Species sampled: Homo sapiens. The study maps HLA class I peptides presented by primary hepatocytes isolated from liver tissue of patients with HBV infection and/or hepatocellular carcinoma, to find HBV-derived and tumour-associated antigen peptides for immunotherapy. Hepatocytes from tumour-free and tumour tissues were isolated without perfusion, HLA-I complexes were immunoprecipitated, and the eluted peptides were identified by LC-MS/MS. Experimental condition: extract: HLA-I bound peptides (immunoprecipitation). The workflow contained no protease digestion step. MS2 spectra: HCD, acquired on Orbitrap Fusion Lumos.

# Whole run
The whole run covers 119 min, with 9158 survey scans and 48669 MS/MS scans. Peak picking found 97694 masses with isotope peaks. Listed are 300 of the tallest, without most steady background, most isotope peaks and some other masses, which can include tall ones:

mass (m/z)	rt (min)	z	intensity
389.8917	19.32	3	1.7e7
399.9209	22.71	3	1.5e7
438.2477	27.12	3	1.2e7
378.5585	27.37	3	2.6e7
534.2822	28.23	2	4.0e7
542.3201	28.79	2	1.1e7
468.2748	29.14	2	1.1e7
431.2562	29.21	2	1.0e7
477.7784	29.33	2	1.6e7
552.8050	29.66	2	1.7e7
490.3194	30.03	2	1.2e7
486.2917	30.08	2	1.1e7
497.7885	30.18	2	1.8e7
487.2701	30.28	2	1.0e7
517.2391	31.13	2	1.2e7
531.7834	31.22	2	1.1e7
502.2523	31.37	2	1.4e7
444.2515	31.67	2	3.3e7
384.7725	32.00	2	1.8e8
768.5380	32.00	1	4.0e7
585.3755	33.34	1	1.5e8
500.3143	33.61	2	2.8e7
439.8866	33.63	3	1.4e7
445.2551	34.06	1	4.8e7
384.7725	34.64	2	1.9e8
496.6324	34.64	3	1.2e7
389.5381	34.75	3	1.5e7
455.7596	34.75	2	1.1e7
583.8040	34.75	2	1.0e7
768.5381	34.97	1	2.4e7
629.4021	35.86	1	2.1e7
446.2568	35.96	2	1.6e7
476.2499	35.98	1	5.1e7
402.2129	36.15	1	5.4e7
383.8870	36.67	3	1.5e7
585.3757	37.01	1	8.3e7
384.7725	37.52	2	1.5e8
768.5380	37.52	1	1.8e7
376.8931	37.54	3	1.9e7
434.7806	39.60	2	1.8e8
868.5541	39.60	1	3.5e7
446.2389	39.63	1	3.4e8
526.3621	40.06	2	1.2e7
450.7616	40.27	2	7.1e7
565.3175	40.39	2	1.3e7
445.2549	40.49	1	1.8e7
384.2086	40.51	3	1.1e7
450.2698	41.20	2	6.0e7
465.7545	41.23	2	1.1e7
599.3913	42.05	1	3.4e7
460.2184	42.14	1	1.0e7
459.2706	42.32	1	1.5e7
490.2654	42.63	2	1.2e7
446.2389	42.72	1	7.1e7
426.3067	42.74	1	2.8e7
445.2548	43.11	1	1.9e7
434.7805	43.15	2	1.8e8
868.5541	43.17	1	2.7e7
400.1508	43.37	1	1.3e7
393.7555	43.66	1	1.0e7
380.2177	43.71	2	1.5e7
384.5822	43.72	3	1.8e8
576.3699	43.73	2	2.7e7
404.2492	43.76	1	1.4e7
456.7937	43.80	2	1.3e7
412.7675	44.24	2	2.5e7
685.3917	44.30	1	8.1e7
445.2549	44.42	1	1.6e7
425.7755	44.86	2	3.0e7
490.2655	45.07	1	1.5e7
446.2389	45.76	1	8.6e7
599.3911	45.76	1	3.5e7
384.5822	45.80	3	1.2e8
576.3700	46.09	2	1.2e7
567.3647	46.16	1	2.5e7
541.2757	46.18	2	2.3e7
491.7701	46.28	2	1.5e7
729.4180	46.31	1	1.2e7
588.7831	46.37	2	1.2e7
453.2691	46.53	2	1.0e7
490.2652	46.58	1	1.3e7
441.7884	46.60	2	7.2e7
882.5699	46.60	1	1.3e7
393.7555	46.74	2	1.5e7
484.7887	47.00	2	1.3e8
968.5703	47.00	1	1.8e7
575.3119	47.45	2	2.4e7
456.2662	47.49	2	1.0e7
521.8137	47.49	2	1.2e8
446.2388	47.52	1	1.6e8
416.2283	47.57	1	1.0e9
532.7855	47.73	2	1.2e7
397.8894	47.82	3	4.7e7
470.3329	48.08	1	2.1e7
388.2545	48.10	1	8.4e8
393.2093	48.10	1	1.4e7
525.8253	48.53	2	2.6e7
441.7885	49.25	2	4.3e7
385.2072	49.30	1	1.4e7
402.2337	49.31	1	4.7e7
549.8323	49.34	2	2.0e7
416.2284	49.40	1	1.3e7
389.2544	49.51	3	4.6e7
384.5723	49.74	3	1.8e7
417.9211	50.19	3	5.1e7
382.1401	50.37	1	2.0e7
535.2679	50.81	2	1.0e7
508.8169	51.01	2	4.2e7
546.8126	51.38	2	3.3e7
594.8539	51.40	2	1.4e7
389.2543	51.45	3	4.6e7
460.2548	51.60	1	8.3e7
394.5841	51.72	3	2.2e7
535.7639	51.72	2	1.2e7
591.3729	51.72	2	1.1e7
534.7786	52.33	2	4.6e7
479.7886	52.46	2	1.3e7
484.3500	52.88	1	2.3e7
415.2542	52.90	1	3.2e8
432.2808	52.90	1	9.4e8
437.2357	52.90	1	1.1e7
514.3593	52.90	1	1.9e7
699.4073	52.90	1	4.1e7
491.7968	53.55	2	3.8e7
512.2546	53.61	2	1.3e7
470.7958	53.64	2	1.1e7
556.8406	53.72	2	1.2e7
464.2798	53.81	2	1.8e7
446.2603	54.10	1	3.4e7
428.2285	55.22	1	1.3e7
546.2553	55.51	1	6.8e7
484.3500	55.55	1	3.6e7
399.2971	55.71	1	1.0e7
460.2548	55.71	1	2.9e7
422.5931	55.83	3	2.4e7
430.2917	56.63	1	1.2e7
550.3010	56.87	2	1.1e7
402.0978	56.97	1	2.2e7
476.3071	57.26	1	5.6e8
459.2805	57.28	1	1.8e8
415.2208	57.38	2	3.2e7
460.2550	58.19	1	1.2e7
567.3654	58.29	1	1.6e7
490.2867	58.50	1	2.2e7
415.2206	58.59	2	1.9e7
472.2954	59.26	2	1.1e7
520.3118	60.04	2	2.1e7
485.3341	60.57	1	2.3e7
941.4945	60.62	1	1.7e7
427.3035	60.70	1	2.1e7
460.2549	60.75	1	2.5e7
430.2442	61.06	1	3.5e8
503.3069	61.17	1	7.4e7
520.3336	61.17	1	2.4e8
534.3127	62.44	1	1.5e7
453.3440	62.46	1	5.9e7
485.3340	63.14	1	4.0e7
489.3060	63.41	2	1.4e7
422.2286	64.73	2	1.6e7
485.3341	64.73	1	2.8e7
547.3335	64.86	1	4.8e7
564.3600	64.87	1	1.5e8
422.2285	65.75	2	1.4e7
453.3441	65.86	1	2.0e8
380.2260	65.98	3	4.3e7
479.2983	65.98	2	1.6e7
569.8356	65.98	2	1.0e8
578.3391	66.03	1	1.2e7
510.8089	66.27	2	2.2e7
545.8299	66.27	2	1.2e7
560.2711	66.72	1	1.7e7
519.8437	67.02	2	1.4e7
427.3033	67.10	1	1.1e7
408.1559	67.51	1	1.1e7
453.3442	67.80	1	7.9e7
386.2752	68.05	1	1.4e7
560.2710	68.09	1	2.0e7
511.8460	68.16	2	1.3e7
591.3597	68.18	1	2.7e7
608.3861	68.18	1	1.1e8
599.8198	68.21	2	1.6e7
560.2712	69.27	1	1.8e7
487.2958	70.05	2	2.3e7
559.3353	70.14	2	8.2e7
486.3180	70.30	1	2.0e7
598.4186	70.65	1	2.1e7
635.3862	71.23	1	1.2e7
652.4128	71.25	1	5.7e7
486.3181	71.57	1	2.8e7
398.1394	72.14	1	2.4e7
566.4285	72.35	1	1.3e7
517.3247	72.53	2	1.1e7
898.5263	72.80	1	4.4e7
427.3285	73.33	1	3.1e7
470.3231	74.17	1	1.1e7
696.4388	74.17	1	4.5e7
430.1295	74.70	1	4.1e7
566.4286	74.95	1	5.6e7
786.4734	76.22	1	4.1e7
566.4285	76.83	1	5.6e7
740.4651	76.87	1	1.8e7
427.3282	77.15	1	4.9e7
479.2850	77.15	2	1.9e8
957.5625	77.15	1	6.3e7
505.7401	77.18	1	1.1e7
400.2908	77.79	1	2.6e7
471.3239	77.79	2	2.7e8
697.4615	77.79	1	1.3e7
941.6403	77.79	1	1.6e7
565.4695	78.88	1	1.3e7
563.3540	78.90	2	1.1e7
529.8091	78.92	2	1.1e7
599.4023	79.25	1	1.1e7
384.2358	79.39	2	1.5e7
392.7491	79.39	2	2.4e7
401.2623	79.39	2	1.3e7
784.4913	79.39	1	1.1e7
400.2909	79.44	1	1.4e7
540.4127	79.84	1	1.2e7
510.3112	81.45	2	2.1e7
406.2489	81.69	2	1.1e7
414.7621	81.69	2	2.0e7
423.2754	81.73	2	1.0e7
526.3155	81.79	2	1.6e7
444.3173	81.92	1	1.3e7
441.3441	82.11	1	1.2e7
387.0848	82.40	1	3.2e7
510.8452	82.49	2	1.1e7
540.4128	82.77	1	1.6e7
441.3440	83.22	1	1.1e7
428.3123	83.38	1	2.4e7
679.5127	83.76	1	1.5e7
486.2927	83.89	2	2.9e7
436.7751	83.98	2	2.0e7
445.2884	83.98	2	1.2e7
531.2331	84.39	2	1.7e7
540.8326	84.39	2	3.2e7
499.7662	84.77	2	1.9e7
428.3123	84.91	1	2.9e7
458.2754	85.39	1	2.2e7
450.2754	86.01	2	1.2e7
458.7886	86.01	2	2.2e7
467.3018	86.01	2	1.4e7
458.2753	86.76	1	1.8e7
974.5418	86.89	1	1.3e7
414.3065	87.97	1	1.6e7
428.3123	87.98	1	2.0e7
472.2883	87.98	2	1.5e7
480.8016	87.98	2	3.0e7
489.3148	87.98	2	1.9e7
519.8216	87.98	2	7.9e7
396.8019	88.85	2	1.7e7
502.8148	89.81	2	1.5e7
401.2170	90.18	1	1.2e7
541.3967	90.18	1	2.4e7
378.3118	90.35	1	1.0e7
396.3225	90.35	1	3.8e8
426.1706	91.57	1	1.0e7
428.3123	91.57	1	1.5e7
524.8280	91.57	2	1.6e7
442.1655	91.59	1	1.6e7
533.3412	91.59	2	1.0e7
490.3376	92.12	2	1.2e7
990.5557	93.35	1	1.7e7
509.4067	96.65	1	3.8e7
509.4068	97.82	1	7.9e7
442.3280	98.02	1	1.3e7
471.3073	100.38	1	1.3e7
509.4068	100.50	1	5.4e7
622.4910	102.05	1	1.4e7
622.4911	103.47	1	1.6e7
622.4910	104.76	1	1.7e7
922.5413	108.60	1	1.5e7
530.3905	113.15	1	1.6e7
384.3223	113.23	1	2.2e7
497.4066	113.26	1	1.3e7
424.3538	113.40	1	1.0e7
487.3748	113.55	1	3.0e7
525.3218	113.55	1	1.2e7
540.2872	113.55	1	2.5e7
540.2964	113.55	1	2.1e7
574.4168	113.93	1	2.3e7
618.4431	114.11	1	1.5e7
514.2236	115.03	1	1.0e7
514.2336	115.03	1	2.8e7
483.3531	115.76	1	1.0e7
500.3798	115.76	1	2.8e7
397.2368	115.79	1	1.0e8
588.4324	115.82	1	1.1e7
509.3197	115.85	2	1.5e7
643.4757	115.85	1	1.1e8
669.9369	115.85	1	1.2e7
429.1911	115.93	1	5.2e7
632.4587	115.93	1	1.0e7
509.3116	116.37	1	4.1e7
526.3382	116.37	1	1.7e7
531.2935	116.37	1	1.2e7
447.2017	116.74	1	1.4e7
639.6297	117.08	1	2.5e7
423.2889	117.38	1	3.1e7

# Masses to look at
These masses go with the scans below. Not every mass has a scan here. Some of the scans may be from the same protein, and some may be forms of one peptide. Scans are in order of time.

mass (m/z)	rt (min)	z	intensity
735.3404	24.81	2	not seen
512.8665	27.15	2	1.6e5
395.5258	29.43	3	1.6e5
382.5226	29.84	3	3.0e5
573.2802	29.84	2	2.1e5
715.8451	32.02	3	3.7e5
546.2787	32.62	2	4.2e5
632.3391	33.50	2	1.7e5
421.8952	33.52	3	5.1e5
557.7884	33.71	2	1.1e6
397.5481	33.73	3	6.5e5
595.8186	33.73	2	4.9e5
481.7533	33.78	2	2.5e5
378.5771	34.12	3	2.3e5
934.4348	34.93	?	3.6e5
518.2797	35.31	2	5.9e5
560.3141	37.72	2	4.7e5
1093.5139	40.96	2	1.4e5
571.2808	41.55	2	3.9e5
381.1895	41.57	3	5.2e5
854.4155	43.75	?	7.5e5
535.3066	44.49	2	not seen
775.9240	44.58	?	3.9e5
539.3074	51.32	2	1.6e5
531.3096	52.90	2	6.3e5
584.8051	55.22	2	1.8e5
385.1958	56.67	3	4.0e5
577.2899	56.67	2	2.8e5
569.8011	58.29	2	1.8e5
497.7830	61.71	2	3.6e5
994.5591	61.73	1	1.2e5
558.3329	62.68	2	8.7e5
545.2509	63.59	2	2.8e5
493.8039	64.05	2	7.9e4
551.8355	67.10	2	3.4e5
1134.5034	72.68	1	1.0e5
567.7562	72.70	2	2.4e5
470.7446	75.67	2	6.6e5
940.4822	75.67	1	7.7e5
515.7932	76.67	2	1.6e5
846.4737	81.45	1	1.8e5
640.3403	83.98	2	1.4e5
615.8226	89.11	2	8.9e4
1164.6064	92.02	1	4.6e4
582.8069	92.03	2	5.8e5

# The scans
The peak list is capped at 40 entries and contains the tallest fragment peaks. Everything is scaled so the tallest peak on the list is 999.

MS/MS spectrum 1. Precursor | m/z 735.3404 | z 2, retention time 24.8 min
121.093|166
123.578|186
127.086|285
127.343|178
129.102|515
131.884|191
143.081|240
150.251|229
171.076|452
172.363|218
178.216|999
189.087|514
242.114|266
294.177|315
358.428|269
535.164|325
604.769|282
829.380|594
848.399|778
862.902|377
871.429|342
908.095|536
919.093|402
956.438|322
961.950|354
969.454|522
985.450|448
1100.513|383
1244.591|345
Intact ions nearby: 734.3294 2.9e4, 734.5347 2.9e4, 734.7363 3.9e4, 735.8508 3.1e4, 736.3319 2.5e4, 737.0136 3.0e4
Peaks accounted for: nothing assigned
Top hit: no peptide assigned

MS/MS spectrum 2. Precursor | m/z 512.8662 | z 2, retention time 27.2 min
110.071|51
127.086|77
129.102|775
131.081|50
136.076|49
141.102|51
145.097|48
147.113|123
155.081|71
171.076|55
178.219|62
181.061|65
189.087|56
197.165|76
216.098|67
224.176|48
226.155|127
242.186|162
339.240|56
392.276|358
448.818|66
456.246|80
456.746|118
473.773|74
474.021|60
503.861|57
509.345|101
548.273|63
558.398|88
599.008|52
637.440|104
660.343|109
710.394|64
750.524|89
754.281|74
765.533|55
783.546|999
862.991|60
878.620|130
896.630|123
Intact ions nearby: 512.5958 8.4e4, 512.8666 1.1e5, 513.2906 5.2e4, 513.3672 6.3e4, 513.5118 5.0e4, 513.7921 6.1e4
Peaks accounted for: 147.113 [y1 +K]; 558.398 [y5]; 783.546 [y7 +PK]; 392.276 [y7^2+]; 896.630 [y8 +L]; 448.818 [y8^2+]; 242.186 [b2 +KL]; 339.240 [b3 +P]; 637.440 [b6 +KGI]; 750.524 [b7 +L]; 878.620 [b8 +K]; 129.102 [y1-18]; 224.176 [b2-18]; 503.861 [precursor-18^2+]; 226.155 [int(PK)]; 509.345 [int(PKGIL)]
Top hit: KLPKGILKK 99%
Protein: NUAK family SNF1-like kinase 2 (NUAK2, Q9H093)

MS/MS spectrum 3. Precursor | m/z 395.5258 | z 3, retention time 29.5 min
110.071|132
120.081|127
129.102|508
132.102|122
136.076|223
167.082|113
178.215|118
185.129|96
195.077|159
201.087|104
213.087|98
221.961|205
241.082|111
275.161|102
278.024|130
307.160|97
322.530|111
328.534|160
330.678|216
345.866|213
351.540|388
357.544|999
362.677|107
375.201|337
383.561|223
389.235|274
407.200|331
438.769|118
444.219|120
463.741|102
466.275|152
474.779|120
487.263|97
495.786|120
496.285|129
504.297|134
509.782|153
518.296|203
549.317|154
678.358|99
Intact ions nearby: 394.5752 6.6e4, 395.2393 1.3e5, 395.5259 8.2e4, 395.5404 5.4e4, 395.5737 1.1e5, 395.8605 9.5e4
Peaks accounted for: 466.275 [y3 +KRY]; 307.160 [y4^2+ +M(+15.99)]; 407.200 [y6^2+ +AE]; 463.741 [y7^2+ +L]; 549.317 [y4-64]; 275.161 [y4-64^2+]; 678.358 [y5-64]; 362.677 [y5-18^2+]; 375.201 [y6-64^2+]; 241.082 [b2-18]; 136.076 [immonium Y]
Top hit: EELAEM(+15.99)KRY 90%
Protein: Ankycorbin (RAI14, Q9P0K7)

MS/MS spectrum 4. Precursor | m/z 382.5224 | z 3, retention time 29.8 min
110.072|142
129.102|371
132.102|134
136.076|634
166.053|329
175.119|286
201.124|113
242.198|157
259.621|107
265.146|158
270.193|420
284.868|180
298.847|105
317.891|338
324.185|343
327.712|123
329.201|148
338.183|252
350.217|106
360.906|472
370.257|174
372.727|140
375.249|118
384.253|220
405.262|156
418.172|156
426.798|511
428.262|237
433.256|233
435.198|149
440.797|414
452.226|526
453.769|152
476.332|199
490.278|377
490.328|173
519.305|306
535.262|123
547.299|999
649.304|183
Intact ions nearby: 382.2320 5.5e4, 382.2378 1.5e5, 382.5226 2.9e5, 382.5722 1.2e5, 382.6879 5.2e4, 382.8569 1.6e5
Peaks accounted for: 175.119 [y1 +R]; 338.183 [y2 +Y]; 452.226 [y3 +N]; 270.193 [b2 +RL]; 433.256 [b3 +Y]; 490.278 [b4 +G]; 547.299 [b5 +G]; 435.198 [y3-17]; 535.262 [y4-64]; 649.304 [y6-64]; 265.146 [b5-18^2+]; 242.198 [a2]; 405.262 [a3]; 519.305 [a5]; 136.076 [immonium Y]
Top hit: RLYGGM(+15.99)NYR 99%
Protein: Kelch-like protein 20 (KLHL20, Q9Y2M5)

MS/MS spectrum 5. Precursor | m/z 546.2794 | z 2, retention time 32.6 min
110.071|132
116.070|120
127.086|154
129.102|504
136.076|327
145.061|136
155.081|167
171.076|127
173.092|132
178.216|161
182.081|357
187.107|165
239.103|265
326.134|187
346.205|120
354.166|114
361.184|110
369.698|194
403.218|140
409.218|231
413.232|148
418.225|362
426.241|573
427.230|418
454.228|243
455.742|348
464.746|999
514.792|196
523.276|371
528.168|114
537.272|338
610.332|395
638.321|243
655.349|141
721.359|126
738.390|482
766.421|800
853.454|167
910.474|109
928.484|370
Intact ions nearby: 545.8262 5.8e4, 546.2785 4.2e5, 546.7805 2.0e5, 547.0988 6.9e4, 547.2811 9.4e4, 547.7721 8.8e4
Peaks accounted for: 182.081 [y1 +Y]; 239.103 [y2 +G]; 326.134 [y3 +S]; 454.228 [y4 +K]; 610.332 [y5 +R]; 738.390 [y6 +Q]; 369.698 [y6^2+]; 426.241 [y7^2+ +I]; 354.166 [b3 +(-17.03)-QEI]; 638.321 [b5 +QR]; 766.421 [b6 +K]; 853.454 [b7 +S]; 427.230 [b7^2+]; 910.474 [b8 +G]; 455.742 [b8^2+]; 721.359 [y6-17]; 361.184 [y6-17^2+]; 418.225 [b7-18^2+]; 537.272 [precursor-18^2+]; 145.061 [int(SG)]; 136.076 [immonium Y]
Top hit: (-17.03)-QEIQRKSGY 99%
Protein: Nucleoporin p54 (NUP54, Q7Z3B4)

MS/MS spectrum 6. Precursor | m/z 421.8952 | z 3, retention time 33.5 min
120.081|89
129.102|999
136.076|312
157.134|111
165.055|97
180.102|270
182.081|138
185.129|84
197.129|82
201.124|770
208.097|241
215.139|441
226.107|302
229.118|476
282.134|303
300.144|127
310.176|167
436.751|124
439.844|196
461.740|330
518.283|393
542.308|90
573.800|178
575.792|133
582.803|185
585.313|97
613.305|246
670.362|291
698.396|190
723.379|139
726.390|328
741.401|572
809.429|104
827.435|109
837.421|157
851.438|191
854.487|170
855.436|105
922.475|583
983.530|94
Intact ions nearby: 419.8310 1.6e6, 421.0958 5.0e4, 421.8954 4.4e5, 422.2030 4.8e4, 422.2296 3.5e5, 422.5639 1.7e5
Peaks accounted for: 182.081 [y1 +Y]; 310.176 [y2 +K]; 723.379 [y6]; 851.438 [y7 +Q]; 922.475 [y8 +A]; 461.740 [y8^2+]; 518.283 [y9^2+ +I]; 582.803 [y10^2+ +E]; 229.118 [b2 +VE]; 573.800 [y10-18^2+]; 201.124 [a2]; 136.076 [immonium Y]
Top hit: VEIAQREGAKY 99%
Protein: Argininosuccinate synthase (ASS1, P00966)

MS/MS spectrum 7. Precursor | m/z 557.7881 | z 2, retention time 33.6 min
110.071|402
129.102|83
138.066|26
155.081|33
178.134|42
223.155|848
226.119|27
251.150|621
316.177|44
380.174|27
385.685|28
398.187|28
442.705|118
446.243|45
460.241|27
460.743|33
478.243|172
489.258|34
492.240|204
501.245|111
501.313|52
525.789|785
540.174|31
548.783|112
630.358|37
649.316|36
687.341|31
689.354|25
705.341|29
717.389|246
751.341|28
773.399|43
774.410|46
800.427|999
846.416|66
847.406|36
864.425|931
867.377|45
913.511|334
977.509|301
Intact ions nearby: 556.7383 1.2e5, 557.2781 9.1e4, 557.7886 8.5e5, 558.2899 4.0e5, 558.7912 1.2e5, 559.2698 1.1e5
Peaks accounted for: 501.313 [y4]; 630.358 [y5 +E]; 717.389 [y6 +S]; 864.425 [y7 +M(+15.99)]; 977.509 [y8 +I]; 489.258 [y8^2+]; 251.150 [b2 +HI]; 398.187 [b3 +M(+15.99)]; 385.685 [b6^2+ +SER]; 442.705 [b7^2+ +N]; 492.240 [b8^2+ +V]; 800.427 [y7-64]; 846.416 [y7-18]; 847.406 [y7-17]; 913.511 [y8-64]; 380.174 [b3-18]; 867.377 [b7-17]; 223.155 [a2]; 525.789 [precursor-64^2+]; 548.783 [precursor-18^2+]; 110.071 [immonium H]
Top hit: HIM(+15.99)SERNVL 99%
Protein: Serine/threonine-protein kinase Sgk1 (SGK1, O00141)

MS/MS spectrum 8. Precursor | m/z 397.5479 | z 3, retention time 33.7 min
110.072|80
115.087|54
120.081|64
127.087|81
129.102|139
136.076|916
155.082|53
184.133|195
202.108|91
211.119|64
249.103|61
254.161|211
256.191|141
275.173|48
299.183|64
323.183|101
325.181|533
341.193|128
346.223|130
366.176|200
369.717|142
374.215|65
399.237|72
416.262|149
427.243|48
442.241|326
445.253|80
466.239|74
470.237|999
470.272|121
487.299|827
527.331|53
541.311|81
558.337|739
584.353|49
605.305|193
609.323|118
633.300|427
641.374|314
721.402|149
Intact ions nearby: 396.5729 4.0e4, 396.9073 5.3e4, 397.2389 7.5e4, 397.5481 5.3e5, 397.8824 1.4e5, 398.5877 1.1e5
Peaks accounted for: 416.262 [y3 +RQL]; 487.299 [y4 +A]; 558.337 [y5 +A]; 721.402 [y6 +Y]; 254.161 [b2 +RP]; 341.193 [b3 +S]; 470.237 [b4 +E]; 633.300 [b5 +Y]; 466.239 [b8^2+ +AAR]; 399.237 [y3-17]; 470.272 [y4-17]; 541.311 [y5-17]; 323.183 [b3-18]; 442.241 [a4]; 605.305 [a5]; 299.183 [int(AAR)]; 427.243 [int(AARQ)]; 136.076 [immonium Y]
Top hit: RPSEYAARQL 99%
Protein: Annexin A13 (ANXA13, P27216)

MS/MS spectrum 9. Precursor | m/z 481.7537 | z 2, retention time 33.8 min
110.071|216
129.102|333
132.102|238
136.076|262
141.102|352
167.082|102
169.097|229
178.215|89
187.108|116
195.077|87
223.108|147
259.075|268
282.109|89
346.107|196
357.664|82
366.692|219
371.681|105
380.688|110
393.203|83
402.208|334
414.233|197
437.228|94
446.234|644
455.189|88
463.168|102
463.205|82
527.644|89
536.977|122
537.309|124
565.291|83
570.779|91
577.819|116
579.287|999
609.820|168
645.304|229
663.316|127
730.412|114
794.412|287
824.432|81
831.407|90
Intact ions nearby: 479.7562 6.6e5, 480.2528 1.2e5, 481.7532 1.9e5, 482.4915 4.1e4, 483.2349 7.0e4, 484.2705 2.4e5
Peaks accounted for: 132.102 [y1 +L]; 794.412 [y7]; 446.234 [y8^2+ +P]; 169.097 [b2 +AP]; 645.304 [b6]; 831.407 [b8 +SV]; 730.412 [y7-64]; 414.233 [y8-64^2+]; 437.228 [y8-18^2+]; 357.664 [b7-18^2+]; 141.102 [a2]
Top hit: APSNM(+15.99)KSVL 99%
Protein: Solute carrier family 15 member 1 (SLC15A1, P46059)

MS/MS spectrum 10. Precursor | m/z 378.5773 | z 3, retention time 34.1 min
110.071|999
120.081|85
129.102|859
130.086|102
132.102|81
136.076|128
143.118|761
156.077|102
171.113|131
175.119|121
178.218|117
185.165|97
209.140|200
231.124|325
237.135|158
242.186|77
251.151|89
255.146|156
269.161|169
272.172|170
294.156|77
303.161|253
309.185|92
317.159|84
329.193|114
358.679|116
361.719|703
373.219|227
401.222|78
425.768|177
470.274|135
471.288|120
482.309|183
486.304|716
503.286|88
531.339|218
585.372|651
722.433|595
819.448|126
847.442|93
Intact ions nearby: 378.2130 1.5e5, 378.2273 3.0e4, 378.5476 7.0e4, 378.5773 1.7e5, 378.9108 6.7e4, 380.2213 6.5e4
Peaks accounted for: 175.119 [y1 +R]; 272.172 [y2 +P]; 373.219 [y3 +T]; 486.304 [y4 +L]; 585.372 [y5 +V]; 722.433 [y6 +H]; 361.719 [y6^2+]; 425.768 [y7^2+ +K]; 482.309 [y8^2+ +L]; 171.113 [b2 +AV]; 255.146 [y2-17]; 531.339 [b5-18]; 143.118 [a2]; 209.140 [int(HV-28)]; 237.135 [int(HV)]; 242.186 [int(LK)]; 110.071 [immonium H]
Top hit: AVLKHVLTPR 99%
Protein: 1-acyl-sn-glycerol-3-phosphate acyltransferase epsilon (AGPAT5, Q9NUQ2)

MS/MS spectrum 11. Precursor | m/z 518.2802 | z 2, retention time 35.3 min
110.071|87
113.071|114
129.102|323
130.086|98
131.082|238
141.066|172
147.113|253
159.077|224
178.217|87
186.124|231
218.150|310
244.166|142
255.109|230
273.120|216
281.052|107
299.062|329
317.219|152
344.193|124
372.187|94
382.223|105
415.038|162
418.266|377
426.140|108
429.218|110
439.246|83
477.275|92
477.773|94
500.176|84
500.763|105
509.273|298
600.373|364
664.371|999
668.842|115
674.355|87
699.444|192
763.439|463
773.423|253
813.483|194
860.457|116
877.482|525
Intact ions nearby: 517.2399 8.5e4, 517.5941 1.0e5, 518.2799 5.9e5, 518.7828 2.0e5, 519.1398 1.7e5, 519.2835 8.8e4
Peaks accounted for: 147.113 [y1 +K]; 218.150 [y2 +A]; 317.219 [y3 +V]; 418.266 [y4 +T]; 664.371 [y6 +M(+15.99)V]; 763.439 [y7 +V]; 382.223 [y7^2+]; 877.482 [y8 +N]; 439.246 [y8^2+]; 159.077 [b2 +GT]; 273.120 [b3 +N]; 372.187 [b4 +V]; 129.102 [y1-18]; 130.086 [y1-17]; 600.373 [y6-64]; 699.444 [y7-64]; 813.483 [y8-64]; 860.457 [y8-17]; 141.066 [b2-18]; 255.109 [b3-18]; 131.082 [a2]; 344.193 [a4]; 509.273 [precursor-18^2+]
Top hit: GTNVM(+15.99)VTVAK 99%
Protein: Signal peptide peptidase (HM13, Q8TCT9)

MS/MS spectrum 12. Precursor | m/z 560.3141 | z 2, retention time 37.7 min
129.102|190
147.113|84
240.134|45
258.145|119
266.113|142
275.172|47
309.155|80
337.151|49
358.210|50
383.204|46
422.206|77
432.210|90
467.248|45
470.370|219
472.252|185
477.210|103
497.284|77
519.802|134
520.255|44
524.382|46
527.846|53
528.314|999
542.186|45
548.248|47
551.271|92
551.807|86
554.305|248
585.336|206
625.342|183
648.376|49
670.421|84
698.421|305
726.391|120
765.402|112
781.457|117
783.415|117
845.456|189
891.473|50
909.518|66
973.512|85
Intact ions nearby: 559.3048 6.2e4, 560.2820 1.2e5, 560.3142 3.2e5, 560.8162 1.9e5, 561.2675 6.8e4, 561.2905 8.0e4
Peaks accounted for: 147.113 [y1 +K]; 275.172 [y2 +Q]; 422.206 [y3 +M(+15.99)]; 648.376 [y5 +II]; 472.252 [b4]; 585.336 [b5 +I]; 698.421 [b6 +I]; 845.456 [b7 +M(+15.99)]; 973.512 [b8 +Q]; 129.102 [y1-18]; 258.145 [y2-17]; 358.210 [y3-64]; 781.457 [b7-64]; 909.518 [b8-64]; 670.421 [a6]; 528.314 [precursor-64^2+]
Top hit: RVTDIIM(+15.99)QK 99%
Protein: Kinesin-like protein KIF21A (KIF21A, Q7Z4S6)

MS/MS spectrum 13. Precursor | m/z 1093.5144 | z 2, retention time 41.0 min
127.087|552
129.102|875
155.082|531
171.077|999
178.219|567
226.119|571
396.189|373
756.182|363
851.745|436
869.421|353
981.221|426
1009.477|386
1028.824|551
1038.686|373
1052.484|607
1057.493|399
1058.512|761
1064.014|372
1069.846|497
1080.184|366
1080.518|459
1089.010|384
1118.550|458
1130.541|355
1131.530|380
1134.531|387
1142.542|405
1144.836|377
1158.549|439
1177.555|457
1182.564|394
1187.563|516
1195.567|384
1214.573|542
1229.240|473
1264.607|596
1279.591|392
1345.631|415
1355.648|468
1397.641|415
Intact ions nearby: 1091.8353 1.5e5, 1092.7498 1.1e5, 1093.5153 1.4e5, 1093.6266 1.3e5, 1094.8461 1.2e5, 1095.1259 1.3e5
Peaks accounted for: nothing assigned
Top hit: none found

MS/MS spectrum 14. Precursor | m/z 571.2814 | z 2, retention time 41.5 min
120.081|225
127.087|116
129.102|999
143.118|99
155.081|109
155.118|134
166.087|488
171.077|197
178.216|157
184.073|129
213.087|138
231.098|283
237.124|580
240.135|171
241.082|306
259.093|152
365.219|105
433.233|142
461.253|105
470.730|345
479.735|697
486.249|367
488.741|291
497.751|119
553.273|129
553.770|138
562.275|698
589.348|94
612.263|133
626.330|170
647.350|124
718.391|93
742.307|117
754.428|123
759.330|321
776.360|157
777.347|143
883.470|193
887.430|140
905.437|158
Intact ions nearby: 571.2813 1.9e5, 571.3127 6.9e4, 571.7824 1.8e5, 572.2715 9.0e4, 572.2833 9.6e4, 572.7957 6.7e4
Peaks accounted for: 166.087 [y1 +F]; 237.124 [y2 +A]; 365.219 [y3 +K]; 626.330 [y5 +NF]; 754.428 [y6 +K]; 883.470 [y7 +E]; 259.093 [b2 +EE]; 777.347 [b6]; 905.437 [b7 +K]; 488.741 [b8^2+ +A]; 433.233 [y7-18^2+]; 497.751 [y8-18^2+]; 241.082 [b2-18]; 612.263 [b5-18]; 759.330 [b6-18]; 887.430 [b7-18]; 479.735 [b8-18^2+]; 231.098 [a2]; 562.275 [precursor-18^2+]; 461.253 [int(NFKA)]; 120.081 [immonium F]
Top hit: EEEKNFKAF 99%
Protein: Large ribosomal subunit protein eL13 (RPL13, P26373)

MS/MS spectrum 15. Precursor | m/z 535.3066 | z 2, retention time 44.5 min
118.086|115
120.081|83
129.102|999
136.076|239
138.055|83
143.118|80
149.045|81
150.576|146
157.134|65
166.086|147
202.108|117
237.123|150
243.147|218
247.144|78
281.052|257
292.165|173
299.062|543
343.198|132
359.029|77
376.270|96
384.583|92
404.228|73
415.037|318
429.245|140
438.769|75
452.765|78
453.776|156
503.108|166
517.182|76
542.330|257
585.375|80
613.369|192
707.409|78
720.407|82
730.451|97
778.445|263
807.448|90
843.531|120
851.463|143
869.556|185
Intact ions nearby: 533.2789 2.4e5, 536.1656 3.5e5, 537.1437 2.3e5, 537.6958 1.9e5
Peaks accounted for: 166.086 [y1 +F]; 237.123 [y2 +A]; 707.409 [y6]; 778.445 [y7 +A]; 453.776 [y8^2+ +K]; 292.165 [b2 +YK]; 720.407 [b6]; 452.765 [b8^2+ +IA]; 429.245 [int(KATQ)]; 120.081 [immonium F]; 136.076 [immonium Y]
Top hit: YKATQKIAF 99%
Protein: Complement C1q subcomponent subunit B (C1QB, P02746)

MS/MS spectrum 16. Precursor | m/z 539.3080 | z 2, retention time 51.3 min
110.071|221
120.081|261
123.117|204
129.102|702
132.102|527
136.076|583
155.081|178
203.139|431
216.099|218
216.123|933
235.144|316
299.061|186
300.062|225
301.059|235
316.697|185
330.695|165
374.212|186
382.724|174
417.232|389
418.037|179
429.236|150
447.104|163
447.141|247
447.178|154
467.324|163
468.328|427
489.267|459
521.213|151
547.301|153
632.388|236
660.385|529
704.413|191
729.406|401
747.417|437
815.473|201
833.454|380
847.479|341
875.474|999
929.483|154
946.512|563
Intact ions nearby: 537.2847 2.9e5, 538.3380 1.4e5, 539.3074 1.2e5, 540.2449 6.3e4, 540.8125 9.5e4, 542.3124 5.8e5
Peaks accounted for: 132.102 [y1 +L]; 203.139 [y2 +A]; 815.473 [y7]; 547.301 [b4]; 660.385 [b5 +L]; 330.695 [b5^2+]; 747.417 [b6 +S]; 374.212 [b6^2+]; 875.474 [b7 +Q]; 946.512 [b8 +A]; 729.406 [b6-18]; 429.236 [b7-18^2+]; 929.483 [b8-17]; 235.144 [a2]; 632.388 [a5]; 847.479 [a7]; 216.099 [int(SQ)]; 136.076 [immonium Y]
Top hit: YVRQLSQAL 99%
Protein: Inverted formin-2 (INF2, Q27J81)

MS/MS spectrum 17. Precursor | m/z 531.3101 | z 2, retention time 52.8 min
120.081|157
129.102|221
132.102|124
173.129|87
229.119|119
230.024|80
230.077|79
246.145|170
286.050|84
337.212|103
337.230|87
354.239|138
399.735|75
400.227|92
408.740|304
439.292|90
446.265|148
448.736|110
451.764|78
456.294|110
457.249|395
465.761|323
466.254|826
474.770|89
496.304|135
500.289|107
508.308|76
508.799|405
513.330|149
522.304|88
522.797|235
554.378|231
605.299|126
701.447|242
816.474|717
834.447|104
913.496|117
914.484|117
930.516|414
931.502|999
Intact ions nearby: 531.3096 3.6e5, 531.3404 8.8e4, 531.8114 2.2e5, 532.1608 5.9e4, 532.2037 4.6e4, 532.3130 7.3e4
Peaks accounted for: 132.102 [y1 +L]; 246.145 [y2 +N]; 834.447 [y7]; 554.378 [b5]; 701.447 [b6 +F]; 816.474 [b7 +D]; 408.740 [b7^2+]; 930.516 [b8 +N]; 465.761 [b8^2+]; 229.119 [y2-17]; 399.735 [b7-18^2+]; 400.227 [b7-17^2+]; 913.496 [b8-17]; 457.249 [b8-17^2+]; 522.304 [precursor-18^2+]; 522.797 [precursor-17^2+]; 230.077 [int(DN)]; 120.081 [immonium F]
Top hit: KVRAVFDNL 99%
Protein: Nuclear receptor-binding protein (NRBP1, Q9UHY1)

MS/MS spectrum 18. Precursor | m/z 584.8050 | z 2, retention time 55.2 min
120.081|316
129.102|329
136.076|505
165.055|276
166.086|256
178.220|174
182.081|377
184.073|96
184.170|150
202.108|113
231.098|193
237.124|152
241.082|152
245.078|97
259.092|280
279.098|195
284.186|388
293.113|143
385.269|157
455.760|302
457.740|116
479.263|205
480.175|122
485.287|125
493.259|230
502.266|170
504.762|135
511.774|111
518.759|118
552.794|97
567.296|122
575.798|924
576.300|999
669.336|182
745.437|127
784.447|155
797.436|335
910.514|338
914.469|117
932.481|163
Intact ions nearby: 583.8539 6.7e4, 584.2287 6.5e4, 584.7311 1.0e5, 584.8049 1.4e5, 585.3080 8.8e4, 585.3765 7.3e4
Peaks accounted for: 166.086 [y1 +F]; 237.124 [y2 +A]; 669.336 [y5 +RFE]; 797.436 [y6 +K]; 910.514 [y7 +L]; 455.760 [y7^2+]; 259.092 [b2 +EE]; 932.481 [b7]; 502.266 [b8^2+ +A]; 511.774 [y8-17^2+]; 241.082 [b2-18]; 914.469 [b7-18]; 457.740 [b7-18^2+]; 493.259 [b8-18^2+]; 231.098 [a2]; 575.798 [precursor-18^2+]; 120.081 [immonium F]; 576.300 [precursor-18^2+ isotope]
Top hit: EELKRFEAF 99%
Protein: Nesprin-2 (SYNE2, Q8WXH0)

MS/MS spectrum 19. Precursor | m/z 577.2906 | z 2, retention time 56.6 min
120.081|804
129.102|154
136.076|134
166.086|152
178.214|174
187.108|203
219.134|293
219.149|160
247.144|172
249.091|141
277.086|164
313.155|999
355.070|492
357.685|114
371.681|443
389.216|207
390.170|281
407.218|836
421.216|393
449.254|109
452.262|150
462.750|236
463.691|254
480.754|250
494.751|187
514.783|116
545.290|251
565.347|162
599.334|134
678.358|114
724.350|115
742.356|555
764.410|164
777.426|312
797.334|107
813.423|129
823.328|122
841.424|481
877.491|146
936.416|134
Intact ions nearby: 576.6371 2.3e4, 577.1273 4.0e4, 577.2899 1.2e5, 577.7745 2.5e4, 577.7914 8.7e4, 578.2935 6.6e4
Peaks accounted for: 166.086 [y1 +F]; 313.155 [y2 +F]; 764.410 [y6]; 877.491 [y7 +I]; 277.086 [b2 +M(+15.99)E]; 390.170 [b3 +I]; 742.356 [b6 +KSH]; 371.681 [b6^2+]; 841.424 [b7 +V]; 421.216 [b7^2+]; 494.751 [b8^2+ +F]; 678.358 [b6-64]; 724.350 [b6-18]; 777.426 [b7-64]; 249.091 [a2]; 545.290 [precursor-64^2+]; 219.149 [int(VF-28)]; 247.144 [int(VF)]; 452.262 [int(KSHV)]; 120.081 [immonium F]
Top hit: M(+15.99)EIKSHVFF 99%
Protein: Serine/threonine-protein kinase Sgk1 (SGK1, O00141)

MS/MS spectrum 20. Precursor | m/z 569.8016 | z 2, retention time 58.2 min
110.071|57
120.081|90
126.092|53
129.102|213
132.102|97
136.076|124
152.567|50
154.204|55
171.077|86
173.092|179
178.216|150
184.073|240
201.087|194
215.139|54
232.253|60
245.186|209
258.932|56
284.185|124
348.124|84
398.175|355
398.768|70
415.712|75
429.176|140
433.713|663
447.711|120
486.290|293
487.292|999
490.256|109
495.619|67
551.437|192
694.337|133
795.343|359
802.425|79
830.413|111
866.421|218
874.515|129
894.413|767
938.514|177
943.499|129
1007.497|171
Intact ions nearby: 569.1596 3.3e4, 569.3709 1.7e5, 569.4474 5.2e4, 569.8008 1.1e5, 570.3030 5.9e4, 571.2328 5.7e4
Peaks accounted for: 132.102 [y1 +L]; 245.186 [y2 +L]; 938.514 [y7]; 201.087 [b2 +AE]; 348.124 [b3 +M(+15.99)]; 795.343 [b6 +YRQ]; 398.175 [b6^2+]; 894.413 [b7 +V]; 447.711 [b7^2+]; 1007.497 [b8 +L]; 874.515 [y7-64]; 830.413 [b7-64]; 943.499 [b8-64]; 173.092 [a2]; 866.421 [a7]; 136.076 [immonium Y]
Top hit: AEM(+15.99)YRQVLL 90%
Protein: 1-phosphatidylinositol 4,5-bisphosphate phosphodiesterase beta-2 (PLCB2, Q00722)

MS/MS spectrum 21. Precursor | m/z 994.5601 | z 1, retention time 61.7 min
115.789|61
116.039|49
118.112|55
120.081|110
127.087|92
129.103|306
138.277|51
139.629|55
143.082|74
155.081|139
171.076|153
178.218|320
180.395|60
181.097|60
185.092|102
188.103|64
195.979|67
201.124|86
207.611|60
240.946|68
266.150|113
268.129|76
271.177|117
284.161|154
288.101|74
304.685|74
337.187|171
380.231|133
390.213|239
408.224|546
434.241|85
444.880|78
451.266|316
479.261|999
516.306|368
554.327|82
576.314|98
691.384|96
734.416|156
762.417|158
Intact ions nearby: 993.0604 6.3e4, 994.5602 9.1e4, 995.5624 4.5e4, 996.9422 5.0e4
Peaks accounted for: 516.306 [y5]; 337.187 [b3 +(-17.03)-QPK]; 408.224 [b4 +A]; 479.261 [b5 +A]; 576.314 [b6 +P]; 762.417 [b8 +SV]; 181.097 [a2]; 380.231 [a4]; 451.266 [a5]; 734.416 [a8]; 266.150 [int(PSV-18)]; 271.177 [int(KAA)]; 284.161 [int(PSV)]
Top hit: (-17.03)-QPKAAPSVTL 98%
Protein: Immunoglobulin lambda constant 2 (IGLC2, P0DOY2) (or a close relative)

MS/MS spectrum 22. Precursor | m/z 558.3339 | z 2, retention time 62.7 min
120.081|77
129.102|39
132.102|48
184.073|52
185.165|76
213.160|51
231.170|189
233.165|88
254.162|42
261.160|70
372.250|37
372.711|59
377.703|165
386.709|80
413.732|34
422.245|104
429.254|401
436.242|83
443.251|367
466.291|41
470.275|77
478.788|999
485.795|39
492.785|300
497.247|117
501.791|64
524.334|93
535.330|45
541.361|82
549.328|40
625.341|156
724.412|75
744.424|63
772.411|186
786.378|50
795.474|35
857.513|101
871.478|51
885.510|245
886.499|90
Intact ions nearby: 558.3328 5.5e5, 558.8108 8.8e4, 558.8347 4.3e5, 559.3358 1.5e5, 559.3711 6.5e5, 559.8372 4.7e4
Peaks accounted for: 132.102 [y1 +L]; 231.170 [y2 +V]; 254.162 [b2 +RP]; 497.247 [b4 +QD]; 625.341 [b5 +K]; 772.411 [b6 +F]; 386.709 [b6^2+]; 443.251 [b7^2+ +L]; 492.785 [b8^2+ +V]; 213.160 [y2-18]; 377.703 [b6-18^2+]; 549.328 [precursor-18^2+]; 233.165 [int(FL-28)]; 261.160 [int(FL)]; 120.081 [immonium F]
Top hit: RPQDKFLVL 95%
Protein: [Pyruvate dehydrogenase [acetyl-transferring]]-phosphatase 1, mitochondrial (PDP1, Q9P0J1) (or a close relative)

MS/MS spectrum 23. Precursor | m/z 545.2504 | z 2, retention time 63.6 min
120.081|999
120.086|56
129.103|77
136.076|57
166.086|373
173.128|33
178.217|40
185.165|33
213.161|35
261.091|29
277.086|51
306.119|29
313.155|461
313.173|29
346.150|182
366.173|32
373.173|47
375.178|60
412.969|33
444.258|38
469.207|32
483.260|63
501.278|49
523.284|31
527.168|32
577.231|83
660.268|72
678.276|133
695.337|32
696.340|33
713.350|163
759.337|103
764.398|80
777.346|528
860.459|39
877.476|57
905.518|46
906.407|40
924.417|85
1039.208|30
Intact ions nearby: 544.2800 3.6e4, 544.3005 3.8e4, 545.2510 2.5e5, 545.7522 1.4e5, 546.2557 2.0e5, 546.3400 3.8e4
Peaks accounted for: 166.086 [y1 +F]; 313.155 [y2 +F]; 277.086 [b2 +M(+15.99)E]; 577.231 [b5 +KGD]; 678.276 [b6 +T]; 777.346 [b7 +V]; 924.417 [b8 +F]; 660.268 [b6-18]; 713.350 [b7-64]; 759.337 [b7-18]; 906.407 [b8-18]; 373.173 [int(GDTV)]; 120.081 [immonium F]
Top hit: M(+15.99)EKGDTVFF 99%
Protein: Phytanoyl-CoA dioxygenase, peroxisomal (PHYH, O14832)

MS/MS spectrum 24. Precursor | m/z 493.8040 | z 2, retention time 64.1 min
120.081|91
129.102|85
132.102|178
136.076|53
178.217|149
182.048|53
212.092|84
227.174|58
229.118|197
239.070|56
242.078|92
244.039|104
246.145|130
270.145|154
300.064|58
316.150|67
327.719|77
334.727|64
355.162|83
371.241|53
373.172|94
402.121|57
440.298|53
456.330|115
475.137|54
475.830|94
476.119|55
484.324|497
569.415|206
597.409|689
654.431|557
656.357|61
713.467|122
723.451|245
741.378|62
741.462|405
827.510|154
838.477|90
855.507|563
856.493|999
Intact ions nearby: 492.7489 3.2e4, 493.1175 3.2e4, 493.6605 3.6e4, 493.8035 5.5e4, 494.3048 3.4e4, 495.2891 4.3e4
Peaks accounted for: 132.102 [y1 +L]; 246.145 [y2 +N]; 371.241 [b3 +RIT]; 484.324 [b4 +I]; 597.409 [b5 +L]; 654.431 [b6 +G]; 327.719 [b6^2+]; 741.462 [b7 +S]; 855.507 [b8 +N]; 229.118 [y2-17]; 316.150 [y3-17]; 373.172 [y4-17]; 723.451 [b7-18]; 838.477 [b8-17]; 456.330 [a4]; 569.415 [a5]; 713.467 [a7]; 827.510 [a8]; 227.174 [int(IL)]
Top hit: RITILGSNL 99%
Protein: Plexin-B2 (PLXNB2, O15031)

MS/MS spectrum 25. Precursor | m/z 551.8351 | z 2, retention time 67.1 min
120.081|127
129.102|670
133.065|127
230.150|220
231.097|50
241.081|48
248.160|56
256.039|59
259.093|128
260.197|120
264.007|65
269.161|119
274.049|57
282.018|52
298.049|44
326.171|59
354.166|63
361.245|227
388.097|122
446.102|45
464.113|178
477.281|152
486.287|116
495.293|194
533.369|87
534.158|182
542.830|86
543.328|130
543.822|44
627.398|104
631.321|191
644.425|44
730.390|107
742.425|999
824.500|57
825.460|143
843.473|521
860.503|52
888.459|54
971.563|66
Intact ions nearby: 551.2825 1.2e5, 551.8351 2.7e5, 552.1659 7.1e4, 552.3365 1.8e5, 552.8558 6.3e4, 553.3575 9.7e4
Peaks accounted for: 260.197 [y2 +KL]; 361.245 [y3 +T]; 627.398 [b5]; 742.425 [b6 +D]; 843.473 [b7 +T]; 971.563 [b8 +K]; 486.287 [b8^2+]; 825.460 [b7-18]; 477.281 [b8-18^2+]; 542.830 [precursor-18^2+]; 230.150 [int(TK)]; 120.081 [immonium F]
Top hit: FPRLLDTKL 99%
Protein: Poly(A)-specific ribonuclease PARN (PARN, O95453)

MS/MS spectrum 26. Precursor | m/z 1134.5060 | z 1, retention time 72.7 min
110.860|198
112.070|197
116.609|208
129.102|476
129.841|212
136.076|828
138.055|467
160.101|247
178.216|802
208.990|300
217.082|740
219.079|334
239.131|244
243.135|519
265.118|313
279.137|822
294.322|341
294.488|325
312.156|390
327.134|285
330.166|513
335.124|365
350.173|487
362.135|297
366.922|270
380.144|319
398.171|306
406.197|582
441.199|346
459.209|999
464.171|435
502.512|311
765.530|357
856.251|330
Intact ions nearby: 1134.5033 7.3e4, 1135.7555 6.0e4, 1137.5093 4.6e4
Peaks accounted for: 279.137 [y2 +M(+15.99)L]; 350.173 [y3 +A]; 217.082 [b2 +SE]; 330.166 [b3 +I]; 459.209 [b4 +E]; 441.199 [b4-18]; 398.171 [int(YYA)]; 406.197 [int(IEY)]; 136.076 [immonium Y]
Top hit: SEIEYYAM(+15.99)L 90%
Protein: Large ribosomal subunit protein eL30 (RPL30, P62888)

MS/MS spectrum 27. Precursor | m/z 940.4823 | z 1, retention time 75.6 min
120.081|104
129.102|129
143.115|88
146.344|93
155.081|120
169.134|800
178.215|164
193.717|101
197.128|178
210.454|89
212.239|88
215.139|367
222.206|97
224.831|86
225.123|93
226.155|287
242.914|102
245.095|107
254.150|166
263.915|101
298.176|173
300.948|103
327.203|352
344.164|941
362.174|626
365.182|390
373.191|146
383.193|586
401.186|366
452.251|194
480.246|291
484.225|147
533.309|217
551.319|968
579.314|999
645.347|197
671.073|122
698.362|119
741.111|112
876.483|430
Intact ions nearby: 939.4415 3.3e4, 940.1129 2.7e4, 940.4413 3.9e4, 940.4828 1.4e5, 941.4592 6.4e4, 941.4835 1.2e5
Peaks accounted for: 215.139 [y2 +PV]; 362.174 [y3 +M(+15.99)]; 225.123 [b2 +(-17.03)-QL]; 383.193 [b4 +TG]; 480.246 [b5 +P]; 579.314 [b6 +V]; 344.164 [y3-18]; 365.182 [b4-18]; 197.128 [a2]; 298.176 [a3]; 452.251 [a5]; 551.319 [a6]; 876.483 [precursor-64]; 254.150 [int(GPV)]; 401.186 [int(GPVM(+15.99))]
Top hit: (-17.03)-QLTGPVM(+15.99)PV 99%
Protein: Large ribosomal subunit protein eL13 (RPL13, P26373)

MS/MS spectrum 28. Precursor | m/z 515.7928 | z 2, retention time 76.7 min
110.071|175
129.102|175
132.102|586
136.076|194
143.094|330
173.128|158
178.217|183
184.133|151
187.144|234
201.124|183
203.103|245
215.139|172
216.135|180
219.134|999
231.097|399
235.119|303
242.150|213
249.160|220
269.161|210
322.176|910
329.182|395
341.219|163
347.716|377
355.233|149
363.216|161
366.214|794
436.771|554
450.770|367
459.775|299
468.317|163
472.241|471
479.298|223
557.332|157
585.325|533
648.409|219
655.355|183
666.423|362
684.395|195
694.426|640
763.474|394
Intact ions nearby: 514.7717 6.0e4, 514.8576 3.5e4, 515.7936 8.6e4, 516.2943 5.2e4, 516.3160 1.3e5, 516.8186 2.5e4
Peaks accounted for: 132.102 [y1 +L]; 219.134 [y2 +S]; 231.097 [b2 +TE]; 472.241 [b4 +IQ]; 585.325 [b5 +L]; 684.395 [b6 +V]; 201.124 [y2-18]; 329.182 [y3-18]; 203.103 [a2]; 557.332 [a5]; 341.219 [int(QLV)]; 355.233 [int(IQL)]
Top hit: TEIQLVQSL 98%
Protein: Ornithine decarboxylase (ODC1, P11926)

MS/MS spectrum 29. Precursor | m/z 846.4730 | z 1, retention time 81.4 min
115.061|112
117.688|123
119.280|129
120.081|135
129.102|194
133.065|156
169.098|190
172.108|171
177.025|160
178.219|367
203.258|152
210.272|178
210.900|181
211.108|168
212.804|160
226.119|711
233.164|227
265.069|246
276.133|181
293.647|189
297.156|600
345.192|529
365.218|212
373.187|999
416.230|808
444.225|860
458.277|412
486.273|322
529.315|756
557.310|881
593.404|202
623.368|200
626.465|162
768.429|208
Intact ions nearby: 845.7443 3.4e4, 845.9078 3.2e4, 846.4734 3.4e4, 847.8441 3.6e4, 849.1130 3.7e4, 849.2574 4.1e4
Peaks accounted for: 169.098 [b2 +AP]; 226.119 [b3 +G]; 297.156 [b4 +A]; 444.225 [b5 +F]; 557.310 [b6 +I]; 416.230 [a5]; 529.315 [a6]; 276.133 [int(GAF)]; 373.187 [int(PGAF)]; 486.273 [int(PGAFI)]; 120.081 [immonium F]
Top hit: APGAFIASL 95%
Protein: Cap-specific mRNA (nucleoside-2'-O-)-methyltransferase 2 (CMTR2, Q8IYT2)

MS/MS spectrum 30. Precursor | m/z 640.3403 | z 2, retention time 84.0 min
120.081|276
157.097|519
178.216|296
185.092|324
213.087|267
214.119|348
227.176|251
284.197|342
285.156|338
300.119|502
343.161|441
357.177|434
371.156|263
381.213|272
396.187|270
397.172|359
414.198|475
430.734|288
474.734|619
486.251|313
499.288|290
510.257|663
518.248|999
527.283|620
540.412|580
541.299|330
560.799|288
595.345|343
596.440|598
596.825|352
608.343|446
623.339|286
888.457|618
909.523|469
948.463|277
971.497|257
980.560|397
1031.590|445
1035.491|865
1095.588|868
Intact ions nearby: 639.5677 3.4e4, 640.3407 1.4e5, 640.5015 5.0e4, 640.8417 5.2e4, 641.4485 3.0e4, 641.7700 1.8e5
Peaks accounted for: 909.523 [y7]; 980.560 [y8 +A]; 1095.588 [y9 +D]; 596.825 [y10^2+ +P]; 185.092 [b2 +SP]; 300.119 [b3 +D]; 371.156 [b4 +A]; 888.457 [b8]; 1035.491 [b9 +M(+15.99)]; 518.248 [b9^2+]; 227.176 [y2-18]; 1031.590 [y9-64]; 971.497 [b9-64]; 157.097 [a2]; 343.161 [a4]; 608.343 [precursor-64^2+]; 120.081 [immonium F]
Top hit: SPDAFRTLM(+15.99)LL 99%
Protein: Atrial natriuretic peptide receptor 1 (NPR1, P16066)

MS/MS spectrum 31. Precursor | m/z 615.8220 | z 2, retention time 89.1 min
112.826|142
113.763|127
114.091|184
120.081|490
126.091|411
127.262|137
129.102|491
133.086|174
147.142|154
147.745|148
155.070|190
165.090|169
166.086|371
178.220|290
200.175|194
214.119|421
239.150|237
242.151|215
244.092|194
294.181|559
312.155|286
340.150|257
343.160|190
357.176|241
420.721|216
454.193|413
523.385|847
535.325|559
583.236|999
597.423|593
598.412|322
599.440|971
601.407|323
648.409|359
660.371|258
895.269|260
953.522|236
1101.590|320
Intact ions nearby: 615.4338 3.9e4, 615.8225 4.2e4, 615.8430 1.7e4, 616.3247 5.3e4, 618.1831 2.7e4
Peaks accounted for: 166.086 [y1 +F]; 294.181 [y2 +K]; 535.325 [y4 +LQ]; 648.409 [y5 +L]; 340.150 [b3 +(-17.03)-QEV]; 454.193 [b4 +N]; 583.236 [b5 +E]; 1101.590 [y9-18]; 312.155 [a3]; 343.160 [int(EVN)]; 357.176 [int(NEL)]; 120.081 [immonium F]
Top hit: (-17.03)-QEVNELLQKF 90%
Protein: Ankycorbin (RAI14, Q9P0K7)

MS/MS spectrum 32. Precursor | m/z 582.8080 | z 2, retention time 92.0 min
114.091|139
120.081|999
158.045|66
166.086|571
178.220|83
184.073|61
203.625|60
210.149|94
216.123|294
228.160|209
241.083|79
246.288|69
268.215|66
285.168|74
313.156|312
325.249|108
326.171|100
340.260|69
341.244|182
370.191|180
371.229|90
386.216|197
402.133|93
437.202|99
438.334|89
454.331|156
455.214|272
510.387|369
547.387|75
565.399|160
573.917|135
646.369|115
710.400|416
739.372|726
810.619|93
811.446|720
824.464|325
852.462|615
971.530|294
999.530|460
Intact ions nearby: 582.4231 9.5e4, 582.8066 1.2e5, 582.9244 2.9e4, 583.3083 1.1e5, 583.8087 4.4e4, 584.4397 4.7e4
Peaks accounted for: 166.086 [y1 +F]; 313.156 [y2 +F]; 710.400 [y5 +QRL]; 811.446 [y6 +T]; 241.083 [b2 +(-17.03)-QE]; 455.214 [b4 +IT]; 739.372 [b6 +QR]; 370.191 [b6^2+]; 852.462 [b7 +L]; 999.530 [b8 +F]; 437.202 [b4-18]; 326.171 [a3]; 824.464 [a7]; 971.530 [a8]; 285.168 [int(QR)]; 386.216 [int(TQR)]; 120.081 [immonium F]
Top hit: (-17.03)-QEITQRLFF 99%
Protein: Radixin (RDX, P35241)

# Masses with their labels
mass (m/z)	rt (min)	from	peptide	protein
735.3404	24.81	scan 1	no label	-
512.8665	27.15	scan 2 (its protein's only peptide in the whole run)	KLPKGILKK	NUAK2 (rests on one peptide)
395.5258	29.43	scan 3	EELAEM(+15.99)KRY	RAI14
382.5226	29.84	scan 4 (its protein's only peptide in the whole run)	RLYGGM(+15.99)NYR	KLHL20 (rests on one peptide)
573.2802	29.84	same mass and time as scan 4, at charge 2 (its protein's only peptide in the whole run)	RLYGGM(+15.99)NYR	KLHL20 (rests on one peptide)
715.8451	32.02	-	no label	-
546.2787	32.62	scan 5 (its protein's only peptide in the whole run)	(-17.03)-QEIQRKSGY	NUP54 (rests on one peptide)
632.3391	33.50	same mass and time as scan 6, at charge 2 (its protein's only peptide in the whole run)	VEIAQREGAKY	ASS1 (rests on one peptide)
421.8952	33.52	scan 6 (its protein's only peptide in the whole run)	VEIAQREGAKY	ASS1 (rests on one peptide)
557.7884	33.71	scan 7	HIM(+15.99)SERNVL	SGK1
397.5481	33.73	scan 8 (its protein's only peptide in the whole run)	RPSEYAARQL	ANXA13 (rests on one peptide)
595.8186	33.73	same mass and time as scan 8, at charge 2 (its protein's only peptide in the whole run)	RPSEYAARQL	ANXA13 (rests on one peptide)
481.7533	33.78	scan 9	APSNM(+15.99)KSVL	SLC15A1
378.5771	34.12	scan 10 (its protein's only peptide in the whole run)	AVLKHVLTPR	AGPAT5 (rests on one peptide)
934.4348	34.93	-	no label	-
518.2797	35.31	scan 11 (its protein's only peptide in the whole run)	GTNVM(+15.99)VTVAK	HM13 (rests on one peptide)
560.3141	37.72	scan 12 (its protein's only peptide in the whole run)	RVTDIIM(+15.99)QK	KIF21A (rests on one peptide)
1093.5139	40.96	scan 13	no label	-
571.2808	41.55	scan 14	EEEKNFKAF	RPL13
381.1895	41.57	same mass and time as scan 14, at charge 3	EEEKNFKAF	RPL13
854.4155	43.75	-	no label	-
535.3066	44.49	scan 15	YKATQKIAF	C1QB
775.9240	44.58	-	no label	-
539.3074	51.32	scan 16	YVRQLSQAL	INF2
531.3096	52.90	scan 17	KVRAVFDNL	NRBP1
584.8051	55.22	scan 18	EELKRFEAF	SYNE2
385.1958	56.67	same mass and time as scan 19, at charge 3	M(+15.99)EIKSHVFF	SGK1
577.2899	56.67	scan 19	M(+15.99)EIKSHVFF	SGK1
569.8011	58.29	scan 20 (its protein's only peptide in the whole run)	AEM(+15.99)YRQVLL	PLCB2 (rests on one peptide)
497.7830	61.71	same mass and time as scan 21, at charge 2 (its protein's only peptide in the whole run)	(-17.03)-QPKAAPSVTL	IGLC2 (or a close relative) (rests on one peptide)
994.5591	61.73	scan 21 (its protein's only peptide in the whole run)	(-17.03)-QPKAAPSVTL	IGLC2 (or a close relative) (rests on one peptide)
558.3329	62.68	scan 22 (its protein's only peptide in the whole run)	RPQDKFLVL	PDP1 (or a close relative) (rests on one peptide)
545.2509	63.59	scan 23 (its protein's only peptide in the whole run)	M(+15.99)EKGDTVFF	PHYH (rests on one peptide)
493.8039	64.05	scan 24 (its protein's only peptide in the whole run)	RITILGSNL	PLXNB2 (rests on one peptide)
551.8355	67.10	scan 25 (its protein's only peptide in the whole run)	FPRLLDTKL	PARN (rests on one peptide)
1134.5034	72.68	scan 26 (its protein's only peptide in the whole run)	SEIEYYAM(+15.99)L	RPL30 (rests on one peptide)
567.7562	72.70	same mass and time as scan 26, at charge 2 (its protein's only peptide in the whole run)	SEIEYYAM(+15.99)L	RPL30 (rests on one peptide)
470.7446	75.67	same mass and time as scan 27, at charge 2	(-17.03)-QLTGPVM(+15.99)PV	RPL13
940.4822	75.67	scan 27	(-17.03)-QLTGPVM(+15.99)PV	RPL13
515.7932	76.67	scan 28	TEIQLVQSL	ODC1
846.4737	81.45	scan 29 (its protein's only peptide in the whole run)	APGAFIASL	CMTR2 (rests on one peptide)
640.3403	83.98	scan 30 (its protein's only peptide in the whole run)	SPDAFRTLM(+15.99)LL	NPR1 (rests on one peptide)
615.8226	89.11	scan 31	(-17.03)-QEVNELLQKF	RAI14
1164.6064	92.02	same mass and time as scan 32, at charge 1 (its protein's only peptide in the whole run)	(-17.03)-QEITQRLFF	RDX (rests on one peptide)
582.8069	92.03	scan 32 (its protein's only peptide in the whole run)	(-17.03)-QEITQRLFF	RDX (rests on one peptide)

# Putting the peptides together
- Scans 3 and 31: 2 peptides of Ankycorbin (RAI14, Q9P0K7). These scans cover residues 847-856 and 861-869 of its 980 residues.
- Scans 7 and 19: 2 peptides of Serine/threonine-protein kinase Sgk1 (SGK1, O00141). These scans cover residues 142-150 and 347-355 of its 431 residues.
- Scans 14 and 27: 2 peptides of Large ribosomal subunit protein eL13 (RPL13, P26373). These scans cover residues 149-157 and 171-179 of its 211 residues.